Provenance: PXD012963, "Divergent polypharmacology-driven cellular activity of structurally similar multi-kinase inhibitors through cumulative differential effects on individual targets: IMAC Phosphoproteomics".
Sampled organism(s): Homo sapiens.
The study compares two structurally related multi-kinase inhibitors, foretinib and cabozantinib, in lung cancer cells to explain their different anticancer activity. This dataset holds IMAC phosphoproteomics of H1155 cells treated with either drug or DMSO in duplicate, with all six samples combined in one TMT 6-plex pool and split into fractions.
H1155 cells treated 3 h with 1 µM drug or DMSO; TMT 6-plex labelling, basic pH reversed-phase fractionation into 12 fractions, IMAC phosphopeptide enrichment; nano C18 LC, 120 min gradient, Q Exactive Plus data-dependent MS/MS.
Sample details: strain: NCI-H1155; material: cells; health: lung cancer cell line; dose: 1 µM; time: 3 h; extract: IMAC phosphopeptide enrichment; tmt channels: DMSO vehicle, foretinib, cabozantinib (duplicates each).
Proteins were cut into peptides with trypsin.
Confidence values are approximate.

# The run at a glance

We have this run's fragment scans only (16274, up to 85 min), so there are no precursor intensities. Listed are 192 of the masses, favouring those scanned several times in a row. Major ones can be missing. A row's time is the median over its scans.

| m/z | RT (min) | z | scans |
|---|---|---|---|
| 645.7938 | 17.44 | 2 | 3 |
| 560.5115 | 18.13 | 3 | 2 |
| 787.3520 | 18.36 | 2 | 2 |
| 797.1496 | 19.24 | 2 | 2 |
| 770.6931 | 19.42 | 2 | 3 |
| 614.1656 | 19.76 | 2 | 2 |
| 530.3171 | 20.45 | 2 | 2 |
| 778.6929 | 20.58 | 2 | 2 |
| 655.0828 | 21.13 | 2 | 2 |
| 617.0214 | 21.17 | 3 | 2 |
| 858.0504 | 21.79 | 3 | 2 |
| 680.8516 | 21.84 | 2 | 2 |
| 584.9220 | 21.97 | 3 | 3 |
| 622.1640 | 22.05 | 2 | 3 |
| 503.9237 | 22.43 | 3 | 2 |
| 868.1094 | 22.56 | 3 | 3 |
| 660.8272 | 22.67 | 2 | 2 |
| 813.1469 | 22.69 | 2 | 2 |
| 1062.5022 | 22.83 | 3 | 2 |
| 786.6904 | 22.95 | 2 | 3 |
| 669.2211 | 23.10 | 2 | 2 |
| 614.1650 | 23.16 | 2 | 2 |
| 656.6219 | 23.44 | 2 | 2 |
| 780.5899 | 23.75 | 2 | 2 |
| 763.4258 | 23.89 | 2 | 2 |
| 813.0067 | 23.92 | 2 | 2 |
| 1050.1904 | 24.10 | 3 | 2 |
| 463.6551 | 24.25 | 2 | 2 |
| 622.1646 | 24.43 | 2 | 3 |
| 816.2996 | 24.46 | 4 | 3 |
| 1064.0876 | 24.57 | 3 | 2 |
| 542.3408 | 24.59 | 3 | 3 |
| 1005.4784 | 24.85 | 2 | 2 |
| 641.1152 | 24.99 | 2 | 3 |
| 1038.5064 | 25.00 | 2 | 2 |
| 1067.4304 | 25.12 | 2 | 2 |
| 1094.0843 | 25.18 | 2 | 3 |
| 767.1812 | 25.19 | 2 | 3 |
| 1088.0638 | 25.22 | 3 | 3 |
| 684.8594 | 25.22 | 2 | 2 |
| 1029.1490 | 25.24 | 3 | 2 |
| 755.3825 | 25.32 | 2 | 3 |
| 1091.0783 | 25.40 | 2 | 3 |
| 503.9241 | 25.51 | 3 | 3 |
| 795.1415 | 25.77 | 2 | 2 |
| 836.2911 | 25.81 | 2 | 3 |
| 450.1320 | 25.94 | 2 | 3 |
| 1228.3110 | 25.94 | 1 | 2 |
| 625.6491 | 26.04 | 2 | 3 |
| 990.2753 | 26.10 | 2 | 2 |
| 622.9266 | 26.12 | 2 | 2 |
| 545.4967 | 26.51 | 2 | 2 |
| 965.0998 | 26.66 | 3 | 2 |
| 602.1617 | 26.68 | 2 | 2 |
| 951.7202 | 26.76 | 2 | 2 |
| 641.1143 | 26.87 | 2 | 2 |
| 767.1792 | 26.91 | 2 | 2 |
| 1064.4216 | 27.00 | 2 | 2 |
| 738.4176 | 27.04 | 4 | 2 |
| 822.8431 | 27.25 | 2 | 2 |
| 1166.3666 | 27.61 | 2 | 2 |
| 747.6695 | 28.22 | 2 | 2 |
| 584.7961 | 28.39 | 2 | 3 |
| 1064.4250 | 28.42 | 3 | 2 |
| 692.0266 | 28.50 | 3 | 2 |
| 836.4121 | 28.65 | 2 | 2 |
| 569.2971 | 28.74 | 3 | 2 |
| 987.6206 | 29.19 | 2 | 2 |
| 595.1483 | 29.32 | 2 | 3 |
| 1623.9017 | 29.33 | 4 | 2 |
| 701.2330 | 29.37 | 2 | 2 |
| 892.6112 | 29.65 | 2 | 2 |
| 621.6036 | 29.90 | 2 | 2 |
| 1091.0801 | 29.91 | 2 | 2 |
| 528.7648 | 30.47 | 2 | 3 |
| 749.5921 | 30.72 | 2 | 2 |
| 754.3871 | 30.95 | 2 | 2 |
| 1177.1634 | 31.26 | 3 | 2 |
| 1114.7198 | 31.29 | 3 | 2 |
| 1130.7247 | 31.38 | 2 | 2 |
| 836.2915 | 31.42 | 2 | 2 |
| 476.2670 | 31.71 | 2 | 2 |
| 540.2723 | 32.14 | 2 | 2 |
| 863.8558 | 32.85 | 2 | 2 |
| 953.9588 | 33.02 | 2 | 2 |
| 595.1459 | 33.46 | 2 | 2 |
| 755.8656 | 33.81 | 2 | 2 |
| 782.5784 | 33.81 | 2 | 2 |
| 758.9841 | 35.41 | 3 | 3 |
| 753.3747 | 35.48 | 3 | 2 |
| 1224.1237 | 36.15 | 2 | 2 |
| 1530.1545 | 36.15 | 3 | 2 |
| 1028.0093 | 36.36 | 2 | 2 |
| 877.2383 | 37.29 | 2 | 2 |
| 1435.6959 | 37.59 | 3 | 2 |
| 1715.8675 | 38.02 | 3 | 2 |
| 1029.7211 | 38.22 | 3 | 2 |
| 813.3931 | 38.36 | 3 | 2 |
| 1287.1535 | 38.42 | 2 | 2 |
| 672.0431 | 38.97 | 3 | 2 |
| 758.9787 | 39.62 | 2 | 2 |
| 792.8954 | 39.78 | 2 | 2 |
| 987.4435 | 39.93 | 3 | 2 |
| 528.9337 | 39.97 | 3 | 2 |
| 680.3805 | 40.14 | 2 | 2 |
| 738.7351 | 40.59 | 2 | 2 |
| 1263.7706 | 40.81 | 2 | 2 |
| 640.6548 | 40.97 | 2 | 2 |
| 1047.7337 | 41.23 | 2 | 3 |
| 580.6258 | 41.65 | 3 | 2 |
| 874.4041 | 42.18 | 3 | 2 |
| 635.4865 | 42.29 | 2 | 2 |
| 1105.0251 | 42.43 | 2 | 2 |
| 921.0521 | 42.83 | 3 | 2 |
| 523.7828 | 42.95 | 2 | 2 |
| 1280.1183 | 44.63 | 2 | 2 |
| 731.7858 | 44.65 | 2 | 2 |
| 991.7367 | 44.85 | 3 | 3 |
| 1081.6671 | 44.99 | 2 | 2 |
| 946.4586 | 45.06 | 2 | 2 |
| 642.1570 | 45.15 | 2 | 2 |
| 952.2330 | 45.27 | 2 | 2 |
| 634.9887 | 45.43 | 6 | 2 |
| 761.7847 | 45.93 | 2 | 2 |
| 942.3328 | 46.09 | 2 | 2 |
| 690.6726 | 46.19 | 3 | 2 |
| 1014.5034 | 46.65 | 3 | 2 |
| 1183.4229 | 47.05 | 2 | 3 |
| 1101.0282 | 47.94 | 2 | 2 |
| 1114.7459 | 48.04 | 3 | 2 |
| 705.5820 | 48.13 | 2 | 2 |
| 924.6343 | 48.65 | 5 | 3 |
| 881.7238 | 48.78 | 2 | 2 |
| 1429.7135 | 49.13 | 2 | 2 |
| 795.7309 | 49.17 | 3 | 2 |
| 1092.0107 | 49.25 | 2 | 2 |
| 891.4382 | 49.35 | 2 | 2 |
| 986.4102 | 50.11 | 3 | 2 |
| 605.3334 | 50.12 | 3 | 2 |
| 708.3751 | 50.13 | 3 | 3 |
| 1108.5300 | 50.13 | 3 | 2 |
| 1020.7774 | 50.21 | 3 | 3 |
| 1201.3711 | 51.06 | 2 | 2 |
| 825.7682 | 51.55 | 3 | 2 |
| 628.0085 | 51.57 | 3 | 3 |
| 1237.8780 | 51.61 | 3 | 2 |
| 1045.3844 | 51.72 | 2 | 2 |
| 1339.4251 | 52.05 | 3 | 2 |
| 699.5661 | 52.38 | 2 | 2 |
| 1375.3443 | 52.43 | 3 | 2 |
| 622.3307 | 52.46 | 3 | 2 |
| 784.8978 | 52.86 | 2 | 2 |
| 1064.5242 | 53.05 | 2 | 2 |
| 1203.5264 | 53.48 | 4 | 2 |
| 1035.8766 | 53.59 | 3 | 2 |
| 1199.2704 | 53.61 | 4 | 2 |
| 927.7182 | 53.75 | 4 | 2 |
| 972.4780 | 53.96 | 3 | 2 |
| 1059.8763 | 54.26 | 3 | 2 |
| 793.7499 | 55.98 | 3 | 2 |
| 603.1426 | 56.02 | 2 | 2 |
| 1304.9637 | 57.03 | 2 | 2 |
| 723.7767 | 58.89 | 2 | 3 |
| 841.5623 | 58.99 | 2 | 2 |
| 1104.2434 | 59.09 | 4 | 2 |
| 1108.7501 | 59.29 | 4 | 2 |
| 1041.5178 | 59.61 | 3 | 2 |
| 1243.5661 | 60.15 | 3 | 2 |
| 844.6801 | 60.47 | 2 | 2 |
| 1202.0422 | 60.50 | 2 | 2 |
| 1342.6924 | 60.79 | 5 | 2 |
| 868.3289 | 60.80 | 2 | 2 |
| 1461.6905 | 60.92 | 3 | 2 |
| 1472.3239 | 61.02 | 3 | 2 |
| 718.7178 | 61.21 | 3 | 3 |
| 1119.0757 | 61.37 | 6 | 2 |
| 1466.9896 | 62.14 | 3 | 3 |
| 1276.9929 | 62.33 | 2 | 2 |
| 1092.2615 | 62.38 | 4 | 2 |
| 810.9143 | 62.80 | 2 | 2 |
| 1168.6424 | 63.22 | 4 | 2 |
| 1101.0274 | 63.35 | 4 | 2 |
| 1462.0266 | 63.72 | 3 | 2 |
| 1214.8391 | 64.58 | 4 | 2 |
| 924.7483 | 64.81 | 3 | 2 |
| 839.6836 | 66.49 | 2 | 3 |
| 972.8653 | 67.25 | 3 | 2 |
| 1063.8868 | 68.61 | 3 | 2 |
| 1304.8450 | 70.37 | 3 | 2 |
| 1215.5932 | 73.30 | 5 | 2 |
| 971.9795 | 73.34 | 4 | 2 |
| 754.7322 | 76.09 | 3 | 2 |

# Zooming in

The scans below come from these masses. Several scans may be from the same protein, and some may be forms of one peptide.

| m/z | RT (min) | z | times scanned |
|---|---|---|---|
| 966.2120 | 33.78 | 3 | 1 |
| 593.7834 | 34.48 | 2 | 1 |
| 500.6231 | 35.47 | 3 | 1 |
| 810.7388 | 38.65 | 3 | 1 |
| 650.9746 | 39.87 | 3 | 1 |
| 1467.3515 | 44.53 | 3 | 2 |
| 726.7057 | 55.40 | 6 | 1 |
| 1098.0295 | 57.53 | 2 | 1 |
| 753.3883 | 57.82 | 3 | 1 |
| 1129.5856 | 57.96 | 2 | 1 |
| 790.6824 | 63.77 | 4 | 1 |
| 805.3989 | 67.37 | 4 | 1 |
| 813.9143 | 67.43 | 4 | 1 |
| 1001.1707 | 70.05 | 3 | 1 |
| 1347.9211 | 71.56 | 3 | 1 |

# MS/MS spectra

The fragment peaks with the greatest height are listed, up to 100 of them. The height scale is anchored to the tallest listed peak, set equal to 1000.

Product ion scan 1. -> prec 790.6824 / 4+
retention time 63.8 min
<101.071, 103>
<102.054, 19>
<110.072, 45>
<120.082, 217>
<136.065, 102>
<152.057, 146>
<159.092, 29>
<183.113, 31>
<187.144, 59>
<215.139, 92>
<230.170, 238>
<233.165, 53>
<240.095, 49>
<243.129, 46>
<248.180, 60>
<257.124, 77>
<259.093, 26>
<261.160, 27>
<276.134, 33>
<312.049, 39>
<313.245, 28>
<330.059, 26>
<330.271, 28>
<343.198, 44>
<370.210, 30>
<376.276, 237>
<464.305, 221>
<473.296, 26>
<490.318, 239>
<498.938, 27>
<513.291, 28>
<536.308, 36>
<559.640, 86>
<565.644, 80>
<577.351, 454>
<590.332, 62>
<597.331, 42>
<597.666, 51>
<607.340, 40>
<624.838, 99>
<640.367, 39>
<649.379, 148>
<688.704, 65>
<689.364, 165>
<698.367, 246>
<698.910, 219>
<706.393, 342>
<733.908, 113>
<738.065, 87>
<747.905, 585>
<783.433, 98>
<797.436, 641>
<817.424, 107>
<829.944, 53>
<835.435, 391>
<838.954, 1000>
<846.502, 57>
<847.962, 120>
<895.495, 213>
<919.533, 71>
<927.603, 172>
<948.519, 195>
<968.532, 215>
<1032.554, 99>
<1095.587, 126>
Peak identities: y1 at 376.276 | y2 at 490.318 | y3 at 577.351 | y4 at 706.393 | y5 at 835.435 | y6 at 948.519 | y7 at 1095.587 | b5 2+ at 513.291 | b7 2+ at 590.332 | b9 2+ at 698.367 | b10 2+ at 747.905 | b11 2+ at 797.436 | b12 2+ at 847.962 | b14 2+ at 968.532 | b15 2+ at 1032.554 | y2-NH3 at 473.296 | y4-NH3 at 689.364 | y5-H2O at 817.424 | b5-H3PO4 at 927.603 | b5-H3PO4 2+ at 464.305 | b8-H2O 2+ at 624.838 | b9-H3PO4 2+ at 649.379 | b10-H3PO4 2+ at 698.910 | b12-H2O 2+ at 838.954 | b13-H2O 2+ at 895.495 | internal TL-CO at 187.144 | internal TL at 215.139 | internal FL-CO at 233.165 | internal QQ at 257.124 | internal EE at 259.093 | internal FL at 261.160 | internal QF at 276.134 | internal TLQ at 343.198 | internal LQQ at 370.210 | Imm-Q at 101.071 | Imm-E at 102.054 | Imm-F at 120.082 | whole tag at 230.170
Top hit: [+229.1629]-IK[+229.1629]TGS[+79.9663]PGSEVVTLQQFLEESNK[+229.1629] selected as M+1
Confidence in the match: 0.90
Other contenders: [+229.1629]-IK[+229.1629]T[+79.9663]GSPGSEVVTLQQFLEESNK[+229.1629] selected as M+1, probability 0.05

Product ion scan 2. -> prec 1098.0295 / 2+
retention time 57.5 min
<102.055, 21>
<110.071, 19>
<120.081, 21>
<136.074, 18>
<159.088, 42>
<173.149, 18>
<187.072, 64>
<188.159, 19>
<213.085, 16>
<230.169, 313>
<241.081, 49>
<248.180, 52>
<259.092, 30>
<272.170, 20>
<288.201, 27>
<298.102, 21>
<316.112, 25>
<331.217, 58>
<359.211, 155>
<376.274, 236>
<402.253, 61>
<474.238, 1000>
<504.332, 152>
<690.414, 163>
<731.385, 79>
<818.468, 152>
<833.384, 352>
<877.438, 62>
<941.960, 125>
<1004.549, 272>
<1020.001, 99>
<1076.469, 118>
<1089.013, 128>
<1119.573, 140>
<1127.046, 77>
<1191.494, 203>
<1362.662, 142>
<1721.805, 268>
Peak identities: y1 at 376.274 | y2 at 504.332 | y3 at 690.414 | y5 at 818.468 | y6 at 1004.549 | y7 at 1119.573 | y9 at 1362.662 | y12 at 1721.805 | b1 at 359.211 | b2 at 474.238 | b5 at 833.384 | b7 at 1076.469 | b8 at 1191.494 | a1 at 331.217 | precursor-H2O 2+ at 1089.013 | internal DP at 213.085 | Imm-E at 102.055 | Imm-F at 120.081 | whole tag at 230.169
Top hit: [+229.1629]-EDPFDQDDWGAWQK[+229.1629]
Confidence in the match: 0.99

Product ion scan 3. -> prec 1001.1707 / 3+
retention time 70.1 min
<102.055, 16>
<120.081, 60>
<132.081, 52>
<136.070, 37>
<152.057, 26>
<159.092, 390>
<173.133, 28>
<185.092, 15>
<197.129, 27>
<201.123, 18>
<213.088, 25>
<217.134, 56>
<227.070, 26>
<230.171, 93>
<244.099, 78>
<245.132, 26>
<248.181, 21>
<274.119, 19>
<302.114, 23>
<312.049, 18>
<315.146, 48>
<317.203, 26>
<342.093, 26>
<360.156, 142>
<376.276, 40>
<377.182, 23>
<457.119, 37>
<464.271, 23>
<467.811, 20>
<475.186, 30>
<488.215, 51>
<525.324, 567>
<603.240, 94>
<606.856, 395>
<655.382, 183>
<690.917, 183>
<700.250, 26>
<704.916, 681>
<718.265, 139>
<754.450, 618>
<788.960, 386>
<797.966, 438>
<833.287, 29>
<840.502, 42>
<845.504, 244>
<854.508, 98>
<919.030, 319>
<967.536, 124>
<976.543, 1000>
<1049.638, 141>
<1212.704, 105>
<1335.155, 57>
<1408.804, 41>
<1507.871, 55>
Peak identities: b1 at 317.203 | b2 at 464.271 | b4 2+ at 467.811 | b5 at 1049.638 | b5 2+ at 525.324 | b6 at 1212.704 | b6 2+ at 606.856 | b7 2+ at 655.382 | b8 2+ at 704.916 | b9 2+ at 754.450 | b10 2+ at 797.966 | b11 2+ at 854.508 | b12 2+ at 919.030 | b13 2+ at 976.543 | y3-H2O at 315.146 | b10-H2O 2+ at 788.960 | b11-H2O 2+ at 845.504 | b13-H2O 2+ at 967.536 | internal DP-CO at 185.092 | internal PV at 197.129 | internal SI at 201.123 | internal DP at 213.088 | internal DW-CO at 274.119 | internal DW at 302.114 | internal DPF at 360.156 | internal DPFD at 475.186 | internal PFDQ at 488.215 | internal PFDQD at 603.240 | internal PFDQDD at 718.265 | Imm-E at 102.055 | Imm-F at 120.081 | Imm-W at 159.092 | whole tag at 230.171
Top hit: [+229.1629]-SFIK[+229.1629]DYPVVSIEDPFDQDDWGA
Confidence in the match: 0.99

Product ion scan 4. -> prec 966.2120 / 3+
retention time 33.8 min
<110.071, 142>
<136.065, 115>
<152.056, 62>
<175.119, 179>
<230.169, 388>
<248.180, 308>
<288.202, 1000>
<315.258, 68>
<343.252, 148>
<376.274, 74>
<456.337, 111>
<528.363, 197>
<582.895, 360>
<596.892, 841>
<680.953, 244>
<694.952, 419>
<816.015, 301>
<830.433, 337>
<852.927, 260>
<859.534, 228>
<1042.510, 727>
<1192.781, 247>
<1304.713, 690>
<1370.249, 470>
Peak identities: y1 at 175.119 | y2 at 288.202 | y7 at 830.433 | y9 at 1042.510 | y15 2+ at 852.927 | b1 at 343.252 | b2 at 456.337 | b5 2+ at 528.363 | b6 at 1192.781 | b6 2+ at 596.892 | b8 2+ at 694.952 | b10 2+ at 816.015 | b11 2+ at 859.534 | a1 at 315.258 | Imm-H at 110.071 | whole tag at 230.169
Top hit: [+229.1629]-IIIK[+229.1629]EHPVIESHPDNALEDLR
Confidence in the match: 0.99

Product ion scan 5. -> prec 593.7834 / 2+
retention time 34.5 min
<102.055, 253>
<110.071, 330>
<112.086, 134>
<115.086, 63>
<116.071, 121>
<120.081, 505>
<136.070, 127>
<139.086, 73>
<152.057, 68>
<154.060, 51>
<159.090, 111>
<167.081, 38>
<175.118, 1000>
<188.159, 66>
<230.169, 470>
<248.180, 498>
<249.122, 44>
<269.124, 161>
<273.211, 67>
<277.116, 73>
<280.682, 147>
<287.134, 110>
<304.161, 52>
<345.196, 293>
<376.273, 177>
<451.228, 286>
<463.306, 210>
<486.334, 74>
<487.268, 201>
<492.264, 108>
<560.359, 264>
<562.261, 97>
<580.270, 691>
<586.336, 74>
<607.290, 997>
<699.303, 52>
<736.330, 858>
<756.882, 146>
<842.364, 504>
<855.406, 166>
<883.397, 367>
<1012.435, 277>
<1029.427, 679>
Peak identities: y1 at 175.118 | y2 at 304.161 | y3 at 451.228 | y4 at 580.270 | y6 at 842.364 | b1 at 345.196 | b2 at 492.264 | b3 at 607.290 | b4 at 736.330 | b5 at 883.397 | b6 at 1012.435 | y2-NH3 at 287.134 | y4-H2O at 562.261 | a5 at 855.406 | internal EF-CO at 249.122 | internal EF at 277.116 | Imm-E at 102.055 | Imm-R-NH3 at 112.086 | Imm-F at 120.081 | whole tag at 230.169
Top hit: [+229.1629]-DFDEFER
Confidence in the match: 0.99

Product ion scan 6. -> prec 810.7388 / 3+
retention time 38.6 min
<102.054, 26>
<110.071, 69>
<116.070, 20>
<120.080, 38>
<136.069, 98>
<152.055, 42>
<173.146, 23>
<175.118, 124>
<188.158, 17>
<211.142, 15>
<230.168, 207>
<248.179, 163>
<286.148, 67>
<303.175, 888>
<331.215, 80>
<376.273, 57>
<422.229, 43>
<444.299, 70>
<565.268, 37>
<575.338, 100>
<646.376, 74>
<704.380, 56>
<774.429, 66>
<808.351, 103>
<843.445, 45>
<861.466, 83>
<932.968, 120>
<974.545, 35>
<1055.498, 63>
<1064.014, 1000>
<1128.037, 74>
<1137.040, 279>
Peak identities: y1 at 175.118 | y2 at 303.175 | y4 at 565.268 | y6 at 808.351 | b1 at 331.215 | b2 at 444.299 | b3 at 575.338 | b4 at 646.376 | b5 at 774.429 | b6 at 861.466 | b7 at 974.545 | b11 2+ at 704.380 | b15 2+ at 932.968 | b17 2+ at 1064.014 | b18 2+ at 1128.037 | y2-NH3 at 286.148 | b6-H2O at 843.445 | b17-NH3 2+ at 1055.498 | Imm-E at 102.054 | Imm-F at 120.080 | whole tag at 230.168
Top hit: [+229.1629]-TLMAQSIYGGRVDNEFDQR selected as M+1
Confidence in the match: 0.99

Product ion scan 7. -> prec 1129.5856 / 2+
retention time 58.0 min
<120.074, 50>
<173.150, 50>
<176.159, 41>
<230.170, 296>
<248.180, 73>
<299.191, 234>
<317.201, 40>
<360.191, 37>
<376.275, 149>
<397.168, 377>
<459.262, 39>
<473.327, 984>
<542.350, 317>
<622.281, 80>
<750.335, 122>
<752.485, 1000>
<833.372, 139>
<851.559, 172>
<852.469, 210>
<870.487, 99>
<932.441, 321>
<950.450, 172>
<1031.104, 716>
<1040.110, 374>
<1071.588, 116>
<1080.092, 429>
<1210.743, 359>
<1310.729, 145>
Peak identities: y1 at 376.275 | y2 at 473.327 | b1 at 397.168 | b3 at 622.281 | b4 at 750.335 | b6 at 950.450 | y3-H3PO4 at 542.350 | y5-H3PO4 at 752.485 | y6-H3PO4 at 851.559 | y9-H3PO4 at 1210.743 | b5-H2O at 833.372 | b6-H3PO4 at 852.469 | b6-H2O at 932.441 | b10-H3PO4 at 1310.729 | internal VPY at 360.191 | internal VPYV at 459.262 | whole tag at 230.170
Top hit: [+229.1629]-S[+79.9663]PQQTVPYVVPLS[+79.9663]PK[+229.1629]
Confidence in the match: 0.99

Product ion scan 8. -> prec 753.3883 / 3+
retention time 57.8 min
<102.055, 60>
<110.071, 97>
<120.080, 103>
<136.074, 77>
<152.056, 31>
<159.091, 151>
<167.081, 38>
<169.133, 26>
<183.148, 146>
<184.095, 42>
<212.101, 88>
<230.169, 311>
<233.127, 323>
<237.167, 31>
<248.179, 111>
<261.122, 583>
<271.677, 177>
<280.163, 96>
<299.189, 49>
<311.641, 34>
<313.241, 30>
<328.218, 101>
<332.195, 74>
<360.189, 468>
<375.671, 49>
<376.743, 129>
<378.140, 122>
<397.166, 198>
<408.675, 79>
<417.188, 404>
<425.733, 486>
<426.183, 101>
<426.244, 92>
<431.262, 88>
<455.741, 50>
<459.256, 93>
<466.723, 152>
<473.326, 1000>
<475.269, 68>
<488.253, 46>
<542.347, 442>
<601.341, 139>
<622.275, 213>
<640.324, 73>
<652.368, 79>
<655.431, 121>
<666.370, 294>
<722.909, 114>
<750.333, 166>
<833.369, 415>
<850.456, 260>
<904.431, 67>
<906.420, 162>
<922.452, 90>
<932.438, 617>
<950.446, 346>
The same neutral mass as scan 7, in a different charge state and at about the same time. The peaks in common include that scan's b1, b3, b4, b6 and y2.
Peak identities: y2 at 473.326 | y2 2+ at 237.167 | y3 at 640.324 | y5 at 850.456 | y5 2+ at 425.733 | y6 2+ at 475.269 | b1 at 397.166 | b3 at 622.275 | b4 at 750.333 | b6 at 950.446 | y3-H3PO4 at 542.347 | y3-H3PO4 2+ at 271.677 | y4-H3PO4 at 655.431 | y4-H3PO4 2+ at 328.218 | y5-H3PO4 2+ at 376.743 | b5-H2O at 833.369 | b6-H2O at 932.438 | a6 at 922.452 | internal PY-CO at 233.127 | internal PY at 261.122 | internal VPY at 360.189 | internal PLS[+79.9663] at 378.140 | internal VPYV at 459.256 | Imm-Y at 136.074 | whole tag at 230.169
Top hit: [+229.1629]-S[+79.9663]PQQTVPYVVPLS[+79.9663]PK[+229.1629]
Confidence in the match: 0.99

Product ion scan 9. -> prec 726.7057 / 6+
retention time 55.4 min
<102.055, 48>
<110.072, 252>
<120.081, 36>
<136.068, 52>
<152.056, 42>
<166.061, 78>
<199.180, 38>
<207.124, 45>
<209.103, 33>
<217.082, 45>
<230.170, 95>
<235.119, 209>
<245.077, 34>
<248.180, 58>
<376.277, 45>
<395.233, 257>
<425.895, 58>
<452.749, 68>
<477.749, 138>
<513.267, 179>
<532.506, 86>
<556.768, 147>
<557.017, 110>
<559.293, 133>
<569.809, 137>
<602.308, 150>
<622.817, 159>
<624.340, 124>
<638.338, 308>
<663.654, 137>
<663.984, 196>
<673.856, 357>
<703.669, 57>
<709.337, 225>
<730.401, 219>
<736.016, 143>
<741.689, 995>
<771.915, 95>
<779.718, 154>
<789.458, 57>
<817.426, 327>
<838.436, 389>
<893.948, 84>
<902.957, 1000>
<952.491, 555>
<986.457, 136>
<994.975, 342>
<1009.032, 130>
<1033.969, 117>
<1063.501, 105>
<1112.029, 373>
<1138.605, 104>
Peak identities: y4 at 789.458 | y4 2+ at 395.233 | y5 2+ at 452.749 | y8 2+ at 622.817 | y14 2+ at 994.975 | y14 3+ at 663.654 | y15 2+ at 1063.501 | y15 3+ at 709.337 | y16 2+ at 1112.029 | y16 3+ at 741.689 | b5 at 817.426 | b6 2+ at 477.749 | b7 2+ at 513.267 | b8 at 1138.605 | b8 2+ at 569.809 | b9 2+ at 638.338 | b9 3+ at 425.895 | b10 2+ at 673.856 | b11 2+ at 730.401 | b13 2+ at 838.436 | b13 3+ at 559.293 | b14 2+ at 902.957 | b14 3+ at 602.308 | b15 2+ at 952.491 | b16 2+ at 1009.032 | y14-NH3 2+ at 986.457 | b12-H2O 2+ at 771.915 | b14-H2O 2+ at 893.948 | internal PH-CO at 207.124 | internal HA at 209.103 | internal TD at 217.082 | internal PH at 235.119 | internal DE at 245.077 | Imm-E at 102.055 | Imm-H at 110.072 | whole tag at 230.170 | y14 3+ isotope at 663.984
Top hit: [+229.1629]-MEIVDHALHALTDEVIIPHSGWEREPNEDC[+57.0215]K[+229.1629]PR selected as M+3
Confidence in the match: 0.99

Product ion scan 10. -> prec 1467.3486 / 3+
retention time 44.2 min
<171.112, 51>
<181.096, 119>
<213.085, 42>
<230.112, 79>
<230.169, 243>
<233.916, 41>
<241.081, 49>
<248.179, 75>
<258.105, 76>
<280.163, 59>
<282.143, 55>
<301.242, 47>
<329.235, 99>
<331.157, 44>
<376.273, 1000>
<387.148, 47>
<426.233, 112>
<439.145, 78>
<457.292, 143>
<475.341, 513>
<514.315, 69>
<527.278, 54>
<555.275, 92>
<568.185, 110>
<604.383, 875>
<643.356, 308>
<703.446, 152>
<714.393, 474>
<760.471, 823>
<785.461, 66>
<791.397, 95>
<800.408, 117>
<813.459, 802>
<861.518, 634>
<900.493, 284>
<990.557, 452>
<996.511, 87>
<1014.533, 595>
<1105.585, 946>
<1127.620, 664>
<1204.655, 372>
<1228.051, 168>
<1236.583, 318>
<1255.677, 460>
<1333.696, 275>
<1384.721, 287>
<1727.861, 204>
Peak identities: y1 at 376.273 | y2 at 475.341 | y3 at 604.383 | y4 at 703.446 | y5 at 760.471 | y6 at 861.518 | y7 at 990.557 | y8 at 1105.585 | y9 at 1204.655 | y10 at 1333.696 | b1 at 329.235 | b2 at 457.292 | b3 at 514.315 | b4 at 643.356 | b5 at 714.393 | b6 at 813.459 | b7 at 900.493 | b8 at 1014.533 | b9 at 1127.620 | b10 at 1255.677 | b11 at 1384.721 | b14 at 1727.861 | a1 at 301.242 | a6 at 785.461 | internal AV at 171.112 | internal TQ at 230.112 | internal QE at 258.105 | internal QEE at 387.148 | internal PTVQ at 426.233 | internal PTVQE at 555.275 | whole tag at 230.169
Top hit: [+229.1629]-VQGEAVSNIQENTQT[+79.9663]PTVQEESEEEEVDETGVEVK[+229.1629] selected as M+1
Confidence in the match: 0.35
Other contenders: [+229.1629]-VQGEAVSNIQENTQTPTVQEES[+79.9663]EEEEVDETGVEVK[+229.1629] selected as M+1, probability 0.30; [+229.1629]-VQGEAVSNIQENTQTPT[+79.9663]VQEESEEEEVDETGVEVK[+229.1629] selected as M+1, probability 0.15; [+229.1629]-VQGEAVSNIQENTQT[+79.9663]PTVQ[+0.9840]EESEEEEVDETGVEVK[+229.1629], probability 0.10

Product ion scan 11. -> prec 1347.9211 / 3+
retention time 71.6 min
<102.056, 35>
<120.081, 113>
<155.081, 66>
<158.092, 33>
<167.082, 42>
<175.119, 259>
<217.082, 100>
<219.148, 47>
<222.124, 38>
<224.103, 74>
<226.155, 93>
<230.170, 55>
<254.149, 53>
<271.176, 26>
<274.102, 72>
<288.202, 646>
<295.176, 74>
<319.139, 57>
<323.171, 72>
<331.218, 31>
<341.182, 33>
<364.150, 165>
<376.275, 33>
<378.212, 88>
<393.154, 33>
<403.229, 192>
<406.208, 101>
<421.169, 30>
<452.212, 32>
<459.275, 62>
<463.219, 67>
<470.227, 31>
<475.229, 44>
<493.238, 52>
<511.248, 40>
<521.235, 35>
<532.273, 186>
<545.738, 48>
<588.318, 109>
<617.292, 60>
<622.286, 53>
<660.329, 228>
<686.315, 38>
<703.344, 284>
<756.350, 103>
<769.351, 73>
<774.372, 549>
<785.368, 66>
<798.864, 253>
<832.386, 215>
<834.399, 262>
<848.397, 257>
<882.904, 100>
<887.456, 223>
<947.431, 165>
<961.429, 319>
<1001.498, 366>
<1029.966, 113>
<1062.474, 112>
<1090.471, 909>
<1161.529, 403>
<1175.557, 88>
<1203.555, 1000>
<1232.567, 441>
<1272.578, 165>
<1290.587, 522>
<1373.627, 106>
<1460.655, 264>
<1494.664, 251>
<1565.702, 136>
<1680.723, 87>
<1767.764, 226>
Peak identities: y1 at 175.119 | y2 at 288.202 | y3 at 403.229 | y4 at 532.273 | y5 at 660.329 | y6 at 774.372 | y7 at 887.456 | y8 at 1001.498 | y9 at 1161.529 | y10 at 1232.567 | y12 at 1494.664 | y13 at 1565.702 | y14 at 1680.723 | y15 at 1767.764 | b1 at 331.218 | b2 at 459.275 | b3 at 588.318 | b4 at 703.344 | b5 at 832.386 | b6 at 961.429 | b7 at 1090.471 | b8 at 1203.555 | b9 at 1290.587 | y1-NH3 at 158.092 | y2-NH3 at 271.176 | b4-NH3 at 686.315 | b9-H2O at 1272.578 | b10-H2O at 1373.627 | b11-H3PO4 at 1460.655 | a7 at 1062.474 | a8 at 1175.557 | internal PG at 155.081 | internal SE at 217.082 | internal PGV at 254.149 | internal SDA at 274.102 | internal PGVS at 341.182 | internal SEF at 364.150 | internal SDAF at 421.169 | internal VSEF at 463.219 | internal PGVSE at 470.227 | internal PGVSEF at 617.292 | Imm-E at 102.056 | Imm-F at 120.081 | whole tag at 230.170
Top hit: [+229.1629]-TQEDEEEISTS[+79.9663]PGVSEFVSDAFDAC[+57.0215]NLNQEDLR selected as M+1
Confidence in the match: 0.80
Other contenders: [+229.1629]-TQEDEEEISTSPGVS[+79.9663]EFVSDAFDAC[+57.0215]NLNQEDLR selected as M+1, probability 0.10

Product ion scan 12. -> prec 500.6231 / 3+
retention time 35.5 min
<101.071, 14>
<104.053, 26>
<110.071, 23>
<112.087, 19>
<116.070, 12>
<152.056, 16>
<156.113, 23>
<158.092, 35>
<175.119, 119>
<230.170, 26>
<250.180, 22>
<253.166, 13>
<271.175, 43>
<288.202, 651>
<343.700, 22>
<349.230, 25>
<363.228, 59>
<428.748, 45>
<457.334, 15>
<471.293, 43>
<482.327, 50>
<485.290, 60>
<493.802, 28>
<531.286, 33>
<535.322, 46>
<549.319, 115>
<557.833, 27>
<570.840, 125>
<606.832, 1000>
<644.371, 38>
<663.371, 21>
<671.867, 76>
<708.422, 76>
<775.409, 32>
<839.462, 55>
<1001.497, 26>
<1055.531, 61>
Peak identities: y1 at 175.119 | y2 at 288.202 | y4 at 531.286 | y5 at 644.371 | y6 at 775.409 | y8 at 1001.497 | b2 2+ at 250.180 | b4 2+ at 363.228 | b5 2+ at 428.748 | b6 2+ at 485.290 | b7 2+ at 549.319 | b8 2+ at 606.832 | b9 2+ at 663.371 | y1-NH3 at 158.092 | y2-NH3 at 271.175 | b2-NH3 at 482.327 | b4-NH3 at 708.422 | b5-NH3 at 839.462 | Imm-Q at 101.071 | Imm-M at 104.053 | Imm-R-NH3 at 112.087 | whole tag at 230.170
Top hit: [+229.1629]-LRPEMLQDLR
Confidence in the match: 0.99

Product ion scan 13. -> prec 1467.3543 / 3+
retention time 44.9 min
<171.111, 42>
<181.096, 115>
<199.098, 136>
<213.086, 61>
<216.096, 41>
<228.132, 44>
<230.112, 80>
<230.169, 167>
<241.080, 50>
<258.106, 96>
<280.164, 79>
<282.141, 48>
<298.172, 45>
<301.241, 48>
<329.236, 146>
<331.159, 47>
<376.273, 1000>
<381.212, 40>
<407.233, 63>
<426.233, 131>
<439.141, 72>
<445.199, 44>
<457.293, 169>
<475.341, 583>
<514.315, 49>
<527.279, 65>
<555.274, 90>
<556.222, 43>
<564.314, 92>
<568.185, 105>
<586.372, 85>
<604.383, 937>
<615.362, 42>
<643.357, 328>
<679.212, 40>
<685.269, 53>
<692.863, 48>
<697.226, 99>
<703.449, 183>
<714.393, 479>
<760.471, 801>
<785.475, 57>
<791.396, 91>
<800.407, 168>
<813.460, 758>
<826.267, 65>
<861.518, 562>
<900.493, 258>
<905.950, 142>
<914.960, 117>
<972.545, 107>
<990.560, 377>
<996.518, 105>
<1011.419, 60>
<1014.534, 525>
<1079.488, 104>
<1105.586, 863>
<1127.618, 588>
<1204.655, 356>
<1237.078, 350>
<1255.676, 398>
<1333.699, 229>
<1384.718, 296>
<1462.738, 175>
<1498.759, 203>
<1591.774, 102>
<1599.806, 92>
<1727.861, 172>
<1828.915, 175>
Peak identities: y1 at 376.273 | y2 at 475.341 | y3 at 604.383 | y4 at 703.449 | y5 at 760.471 | y6 at 861.518 | y7 at 990.560 | y8 at 1105.586 | y9 at 1204.655 | y10 at 1333.699 | y11 at 1462.738 | y12 at 1591.774 | b1 at 329.236 | b2 at 457.293 | b3 at 514.315 | b4 at 643.357 | b5 at 714.393 | b6 at 813.460 | b7 at 900.493 | b8 at 1014.534 | b9 at 1127.618 | b10 at 1255.676 | b11 at 1384.718 | b12 at 1498.759 | b13 at 1599.806 | b14 at 1727.861 | b15 at 1828.915 | y3-H2O at 586.372 | y7-H2O at 972.545 | y20-H3PO4 2+ at 1237.078 | b8-H2O at 996.518 | a1 at 301.241 | a4 at 615.362 | internal AV at 171.111 | internal NT at 216.096 | internal NI at 228.132 | internal TQ at 230.112 | internal QE at 258.106 | internal PTV-H2O at 280.164 | internal PTV at 298.172 | internal TQT at 331.159 | internal PTVQ at 426.233 | internal NTQT at 445.199 | internal PTVQE at 555.274 | whole tag at 230.169
Top hit: [+229.1629]-VQGEAVSNIQENTQTPTVQEES[+79.9663]EEEEVDETGVEVK[+229.1629] selected as M+1
Confidence in the match: 0.65
Other contenders: [+229.1629]-VQGEAVSNIQENTQTPT[+79.9663]VQEESEEEEVDETGVEVK[+229.1629] selected as M+1, probability 0.30

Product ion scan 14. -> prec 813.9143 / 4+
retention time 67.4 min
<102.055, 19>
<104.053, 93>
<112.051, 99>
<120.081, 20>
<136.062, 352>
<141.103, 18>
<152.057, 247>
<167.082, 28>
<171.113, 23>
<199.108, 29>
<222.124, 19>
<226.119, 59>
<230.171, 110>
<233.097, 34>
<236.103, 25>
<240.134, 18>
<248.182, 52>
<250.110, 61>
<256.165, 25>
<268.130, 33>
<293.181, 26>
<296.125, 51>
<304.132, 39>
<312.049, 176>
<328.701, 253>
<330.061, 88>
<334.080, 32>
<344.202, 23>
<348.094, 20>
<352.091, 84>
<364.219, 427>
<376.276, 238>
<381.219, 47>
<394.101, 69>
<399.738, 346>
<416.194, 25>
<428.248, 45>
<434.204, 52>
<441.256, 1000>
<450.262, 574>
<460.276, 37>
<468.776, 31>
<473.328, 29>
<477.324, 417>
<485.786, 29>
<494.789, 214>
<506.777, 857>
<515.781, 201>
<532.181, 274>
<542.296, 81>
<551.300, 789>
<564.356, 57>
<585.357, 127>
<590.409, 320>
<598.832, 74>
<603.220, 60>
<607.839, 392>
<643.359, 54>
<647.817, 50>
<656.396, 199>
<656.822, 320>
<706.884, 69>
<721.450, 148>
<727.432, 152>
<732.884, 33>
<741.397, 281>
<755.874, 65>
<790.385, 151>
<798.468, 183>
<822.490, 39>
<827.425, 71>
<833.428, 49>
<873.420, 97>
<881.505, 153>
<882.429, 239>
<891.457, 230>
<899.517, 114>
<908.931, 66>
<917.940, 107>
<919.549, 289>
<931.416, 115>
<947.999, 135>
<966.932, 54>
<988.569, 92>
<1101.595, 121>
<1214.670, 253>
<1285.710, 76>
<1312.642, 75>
Peak identities: y1 at 376.276 | y2 at 477.324 | y3 at 564.356 | y23 2+ at 1312.642 | b16 2+ at 827.425 | b17 2+ at 891.457 | b18 2+ at 947.999 | Imm-E at 102.055 | Imm-M at 104.053 | whole tag at 230.171
Top hit: [+229.1629]-GGNIGDGGGAADRVINQILTEM[+15.9949]DGMSTK[+229.1629] selected as M+1
Confidence in the match: 0.45
Other contenders: [+229.1629]-GGNIGDGGGAADRVINQILTEMDGM[+15.9949]STK[+229.1629] selected as M+1, probability 0.15

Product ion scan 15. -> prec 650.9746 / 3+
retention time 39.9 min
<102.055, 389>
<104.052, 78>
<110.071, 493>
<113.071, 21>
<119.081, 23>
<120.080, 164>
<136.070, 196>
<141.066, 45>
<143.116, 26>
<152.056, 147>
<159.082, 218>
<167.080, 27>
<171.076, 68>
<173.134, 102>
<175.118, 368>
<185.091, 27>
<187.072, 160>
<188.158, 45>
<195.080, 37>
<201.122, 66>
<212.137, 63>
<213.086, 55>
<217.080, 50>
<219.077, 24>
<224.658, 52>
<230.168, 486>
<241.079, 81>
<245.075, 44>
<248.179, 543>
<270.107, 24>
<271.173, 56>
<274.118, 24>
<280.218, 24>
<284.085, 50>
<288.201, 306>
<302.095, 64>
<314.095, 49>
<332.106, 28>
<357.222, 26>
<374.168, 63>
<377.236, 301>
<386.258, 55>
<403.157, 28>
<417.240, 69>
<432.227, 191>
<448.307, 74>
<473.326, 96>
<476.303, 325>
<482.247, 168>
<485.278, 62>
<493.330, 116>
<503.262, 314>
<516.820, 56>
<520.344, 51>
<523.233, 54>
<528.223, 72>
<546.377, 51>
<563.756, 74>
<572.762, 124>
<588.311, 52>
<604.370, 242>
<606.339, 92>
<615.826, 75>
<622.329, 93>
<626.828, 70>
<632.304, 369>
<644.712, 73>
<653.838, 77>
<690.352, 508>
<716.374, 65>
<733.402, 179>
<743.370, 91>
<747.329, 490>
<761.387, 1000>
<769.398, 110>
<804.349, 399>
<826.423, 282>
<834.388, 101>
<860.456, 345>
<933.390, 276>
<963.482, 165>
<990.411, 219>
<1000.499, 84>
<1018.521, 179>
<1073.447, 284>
Peak identities: y1 at 175.118 | y2 at 288.201 | y3 at 417.240 | y5 at 690.352 | y6 at 761.387 | y7 at 860.456 | y9 at 1018.521 | b2 at 432.227 | b3 at 503.262 | b4 at 632.304 | b5 at 747.329 | b6 at 804.349 | b7 at 933.390 | b8 at 990.411 | y2-NH3 at 271.173 | y6-H2O at 743.370 | b9-H2O at 1073.447 | internal DA at 187.072 | internal TV at 201.122 | internal ED-CO at 217.080 | internal ED at 245.075 | internal SW at 274.118 | internal EDG-H2O at 284.085 | internal EDG at 302.095 | internal SWE at 403.157 | Imm-E at 102.055 | whole tag at 230.168
Top hit: [+229.1629]-SDAEDGEGTVASWELR
Confidence in the match: 0.99

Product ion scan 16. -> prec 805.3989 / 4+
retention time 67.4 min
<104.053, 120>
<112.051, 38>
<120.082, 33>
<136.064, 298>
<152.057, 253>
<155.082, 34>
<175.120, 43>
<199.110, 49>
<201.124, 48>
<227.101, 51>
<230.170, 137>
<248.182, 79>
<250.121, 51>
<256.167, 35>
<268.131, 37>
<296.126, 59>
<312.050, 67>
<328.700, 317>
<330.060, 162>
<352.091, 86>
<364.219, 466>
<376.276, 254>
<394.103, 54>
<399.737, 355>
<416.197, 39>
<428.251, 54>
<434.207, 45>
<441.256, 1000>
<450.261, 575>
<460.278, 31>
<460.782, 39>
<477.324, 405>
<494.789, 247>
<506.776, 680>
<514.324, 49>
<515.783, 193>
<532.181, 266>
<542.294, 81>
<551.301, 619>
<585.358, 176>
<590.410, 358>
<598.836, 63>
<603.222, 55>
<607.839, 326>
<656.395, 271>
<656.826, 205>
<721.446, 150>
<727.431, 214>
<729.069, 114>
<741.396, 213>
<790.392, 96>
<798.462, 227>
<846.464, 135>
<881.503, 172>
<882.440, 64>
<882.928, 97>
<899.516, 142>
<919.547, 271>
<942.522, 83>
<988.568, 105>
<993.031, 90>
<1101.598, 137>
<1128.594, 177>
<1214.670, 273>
Peak identities: y1 at 376.276 | y2 at 477.324 | y3 at 590.410 | y4 at 721.446 | y6 at 919.547 | y6 2+ at 460.278 | y9 2+ at 656.826 | b4 at 514.324 | b5 at 585.358 | b6 at 656.395 | b7 at 727.431 | b8 at 798.462 | b9 at 899.516 | b11 at 1101.598 | b12 at 1214.670 | y7-H3PO4 at 988.568 | y7-H3PO4 2+ at 494.789 | y9-H3PO4 2+ at 607.839 | y12-H3PO4 2+ at 790.392 | y14-H3PO4 2+ at 882.440 | b9-H2O at 881.503 | internal ALA at 256.167 | internal PSS[+79.9663] at 352.091 | internal PES[+79.9663] at 394.103 | Imm-M at 104.053 | whole tag at 230.170 | y6 2+ isotope at 460.782
Top hit: [+229.1629]-AAAAAAAATMALAAPSS[+79.9663]PTPES[+79.9663]PTMLTK[+229.1629] selected as M+1
Confidence in the match: 0.55
Other contenders: [+229.1629]-AAAAAAAATMALAAPSSPT[+79.9663]PES[+79.9663]PTMLTK[+229.1629] selected as M+1, probability 0.35; [+229.1629]-AAAAAAAATMALAAPS[+79.9663]SPTPES[+79.9663]PTMLTK[+229.1629] selected as M+1, probability 0.05

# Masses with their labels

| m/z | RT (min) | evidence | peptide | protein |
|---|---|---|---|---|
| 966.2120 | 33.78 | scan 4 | [+229.1629]-IIIK[+229.1629]EHPVIESHPDNALEDLR | NAE1 |
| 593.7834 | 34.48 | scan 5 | [+229.1629]-DFDEFER | U2AF2 |
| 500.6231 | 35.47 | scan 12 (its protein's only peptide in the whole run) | [+229.1629]-LRPEMLQDLR | HPCA (rests on one peptide) |
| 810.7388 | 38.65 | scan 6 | [+229.1629]-TLMAQSIYGGRVDNEFDQR selected as M+1 | DYNC1H1 |
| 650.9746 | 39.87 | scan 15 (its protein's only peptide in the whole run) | [+229.1629]-SDAEDGEGTVASWELR | SMARCD1 (rests on one peptide) |
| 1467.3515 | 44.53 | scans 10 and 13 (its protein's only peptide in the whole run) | [+229.1629]-VQGEAVSNIQENTQTPTVQEES[+79.9663]EEEEVDETGVEVK[+229.1629] selected as M+1 (site uncertain) | NACA (rests on one peptide) |
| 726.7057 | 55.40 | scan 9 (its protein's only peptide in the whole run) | [+229.1629]-MEIVDHALHALTDEVIIPHSGWEREPNEDC[+57.0215]K[+229.1629]PR selected as M+3 | CTNND1 (rests on one peptide) |
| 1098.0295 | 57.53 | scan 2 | [+229.1629]-EDPFDQDDWGAWQK[+229.1629] | ENO1 |
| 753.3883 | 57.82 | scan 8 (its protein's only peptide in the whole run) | [+229.1629]-S[+79.9663]PQQTVPYVVPLS[+79.9663]PK[+229.1629] | SCML2 (rests on one peptide) |
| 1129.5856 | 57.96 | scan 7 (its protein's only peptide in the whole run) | [+229.1629]-S[+79.9663]PQQTVPYVVPLS[+79.9663]PK[+229.1629] | SCML2 (rests on one peptide) |
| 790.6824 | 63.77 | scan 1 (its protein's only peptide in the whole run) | [+229.1629]-IK[+229.1629]TGS[+79.9663]PGSEVVTLQQFLEESNK[+229.1629] selected as M+1 (site uncertain) | CCDC88A (rests on one peptide) |
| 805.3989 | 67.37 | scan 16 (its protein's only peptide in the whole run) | [+229.1629]-AAAAAAAATMALAAPSS[+79.9663]PTPES[+79.9663]PTMLTK[+229.1629] selected as M+1 (site uncertain) | INCENP (rests on one peptide) |
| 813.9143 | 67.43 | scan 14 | [+229.1629]-GGNIGDGGGAADRVINQILTEM[+15.9949]DGMSTK[+229.1629] selected as M+1 (only a guess) | VCP, if the peptide is right |
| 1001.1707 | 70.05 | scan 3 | [+229.1629]-SFIK[+229.1629]DYPVVSIEDPFDQDDWGA | ENO1 |
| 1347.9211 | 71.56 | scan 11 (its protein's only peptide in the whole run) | [+229.1629]-TQEDEEEISTS[+79.9663]PGVSEFVSDAFDAC[+57.0215]NLNQEDLR selected as M+1 (site uncertain) | SYAP1 (rests on one peptide) |

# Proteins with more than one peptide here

- Scans 2 and 3: 2 peptides of Alpha-enolase (ENO1, P06733). These scans cover residues 282-306 of its 434 residues.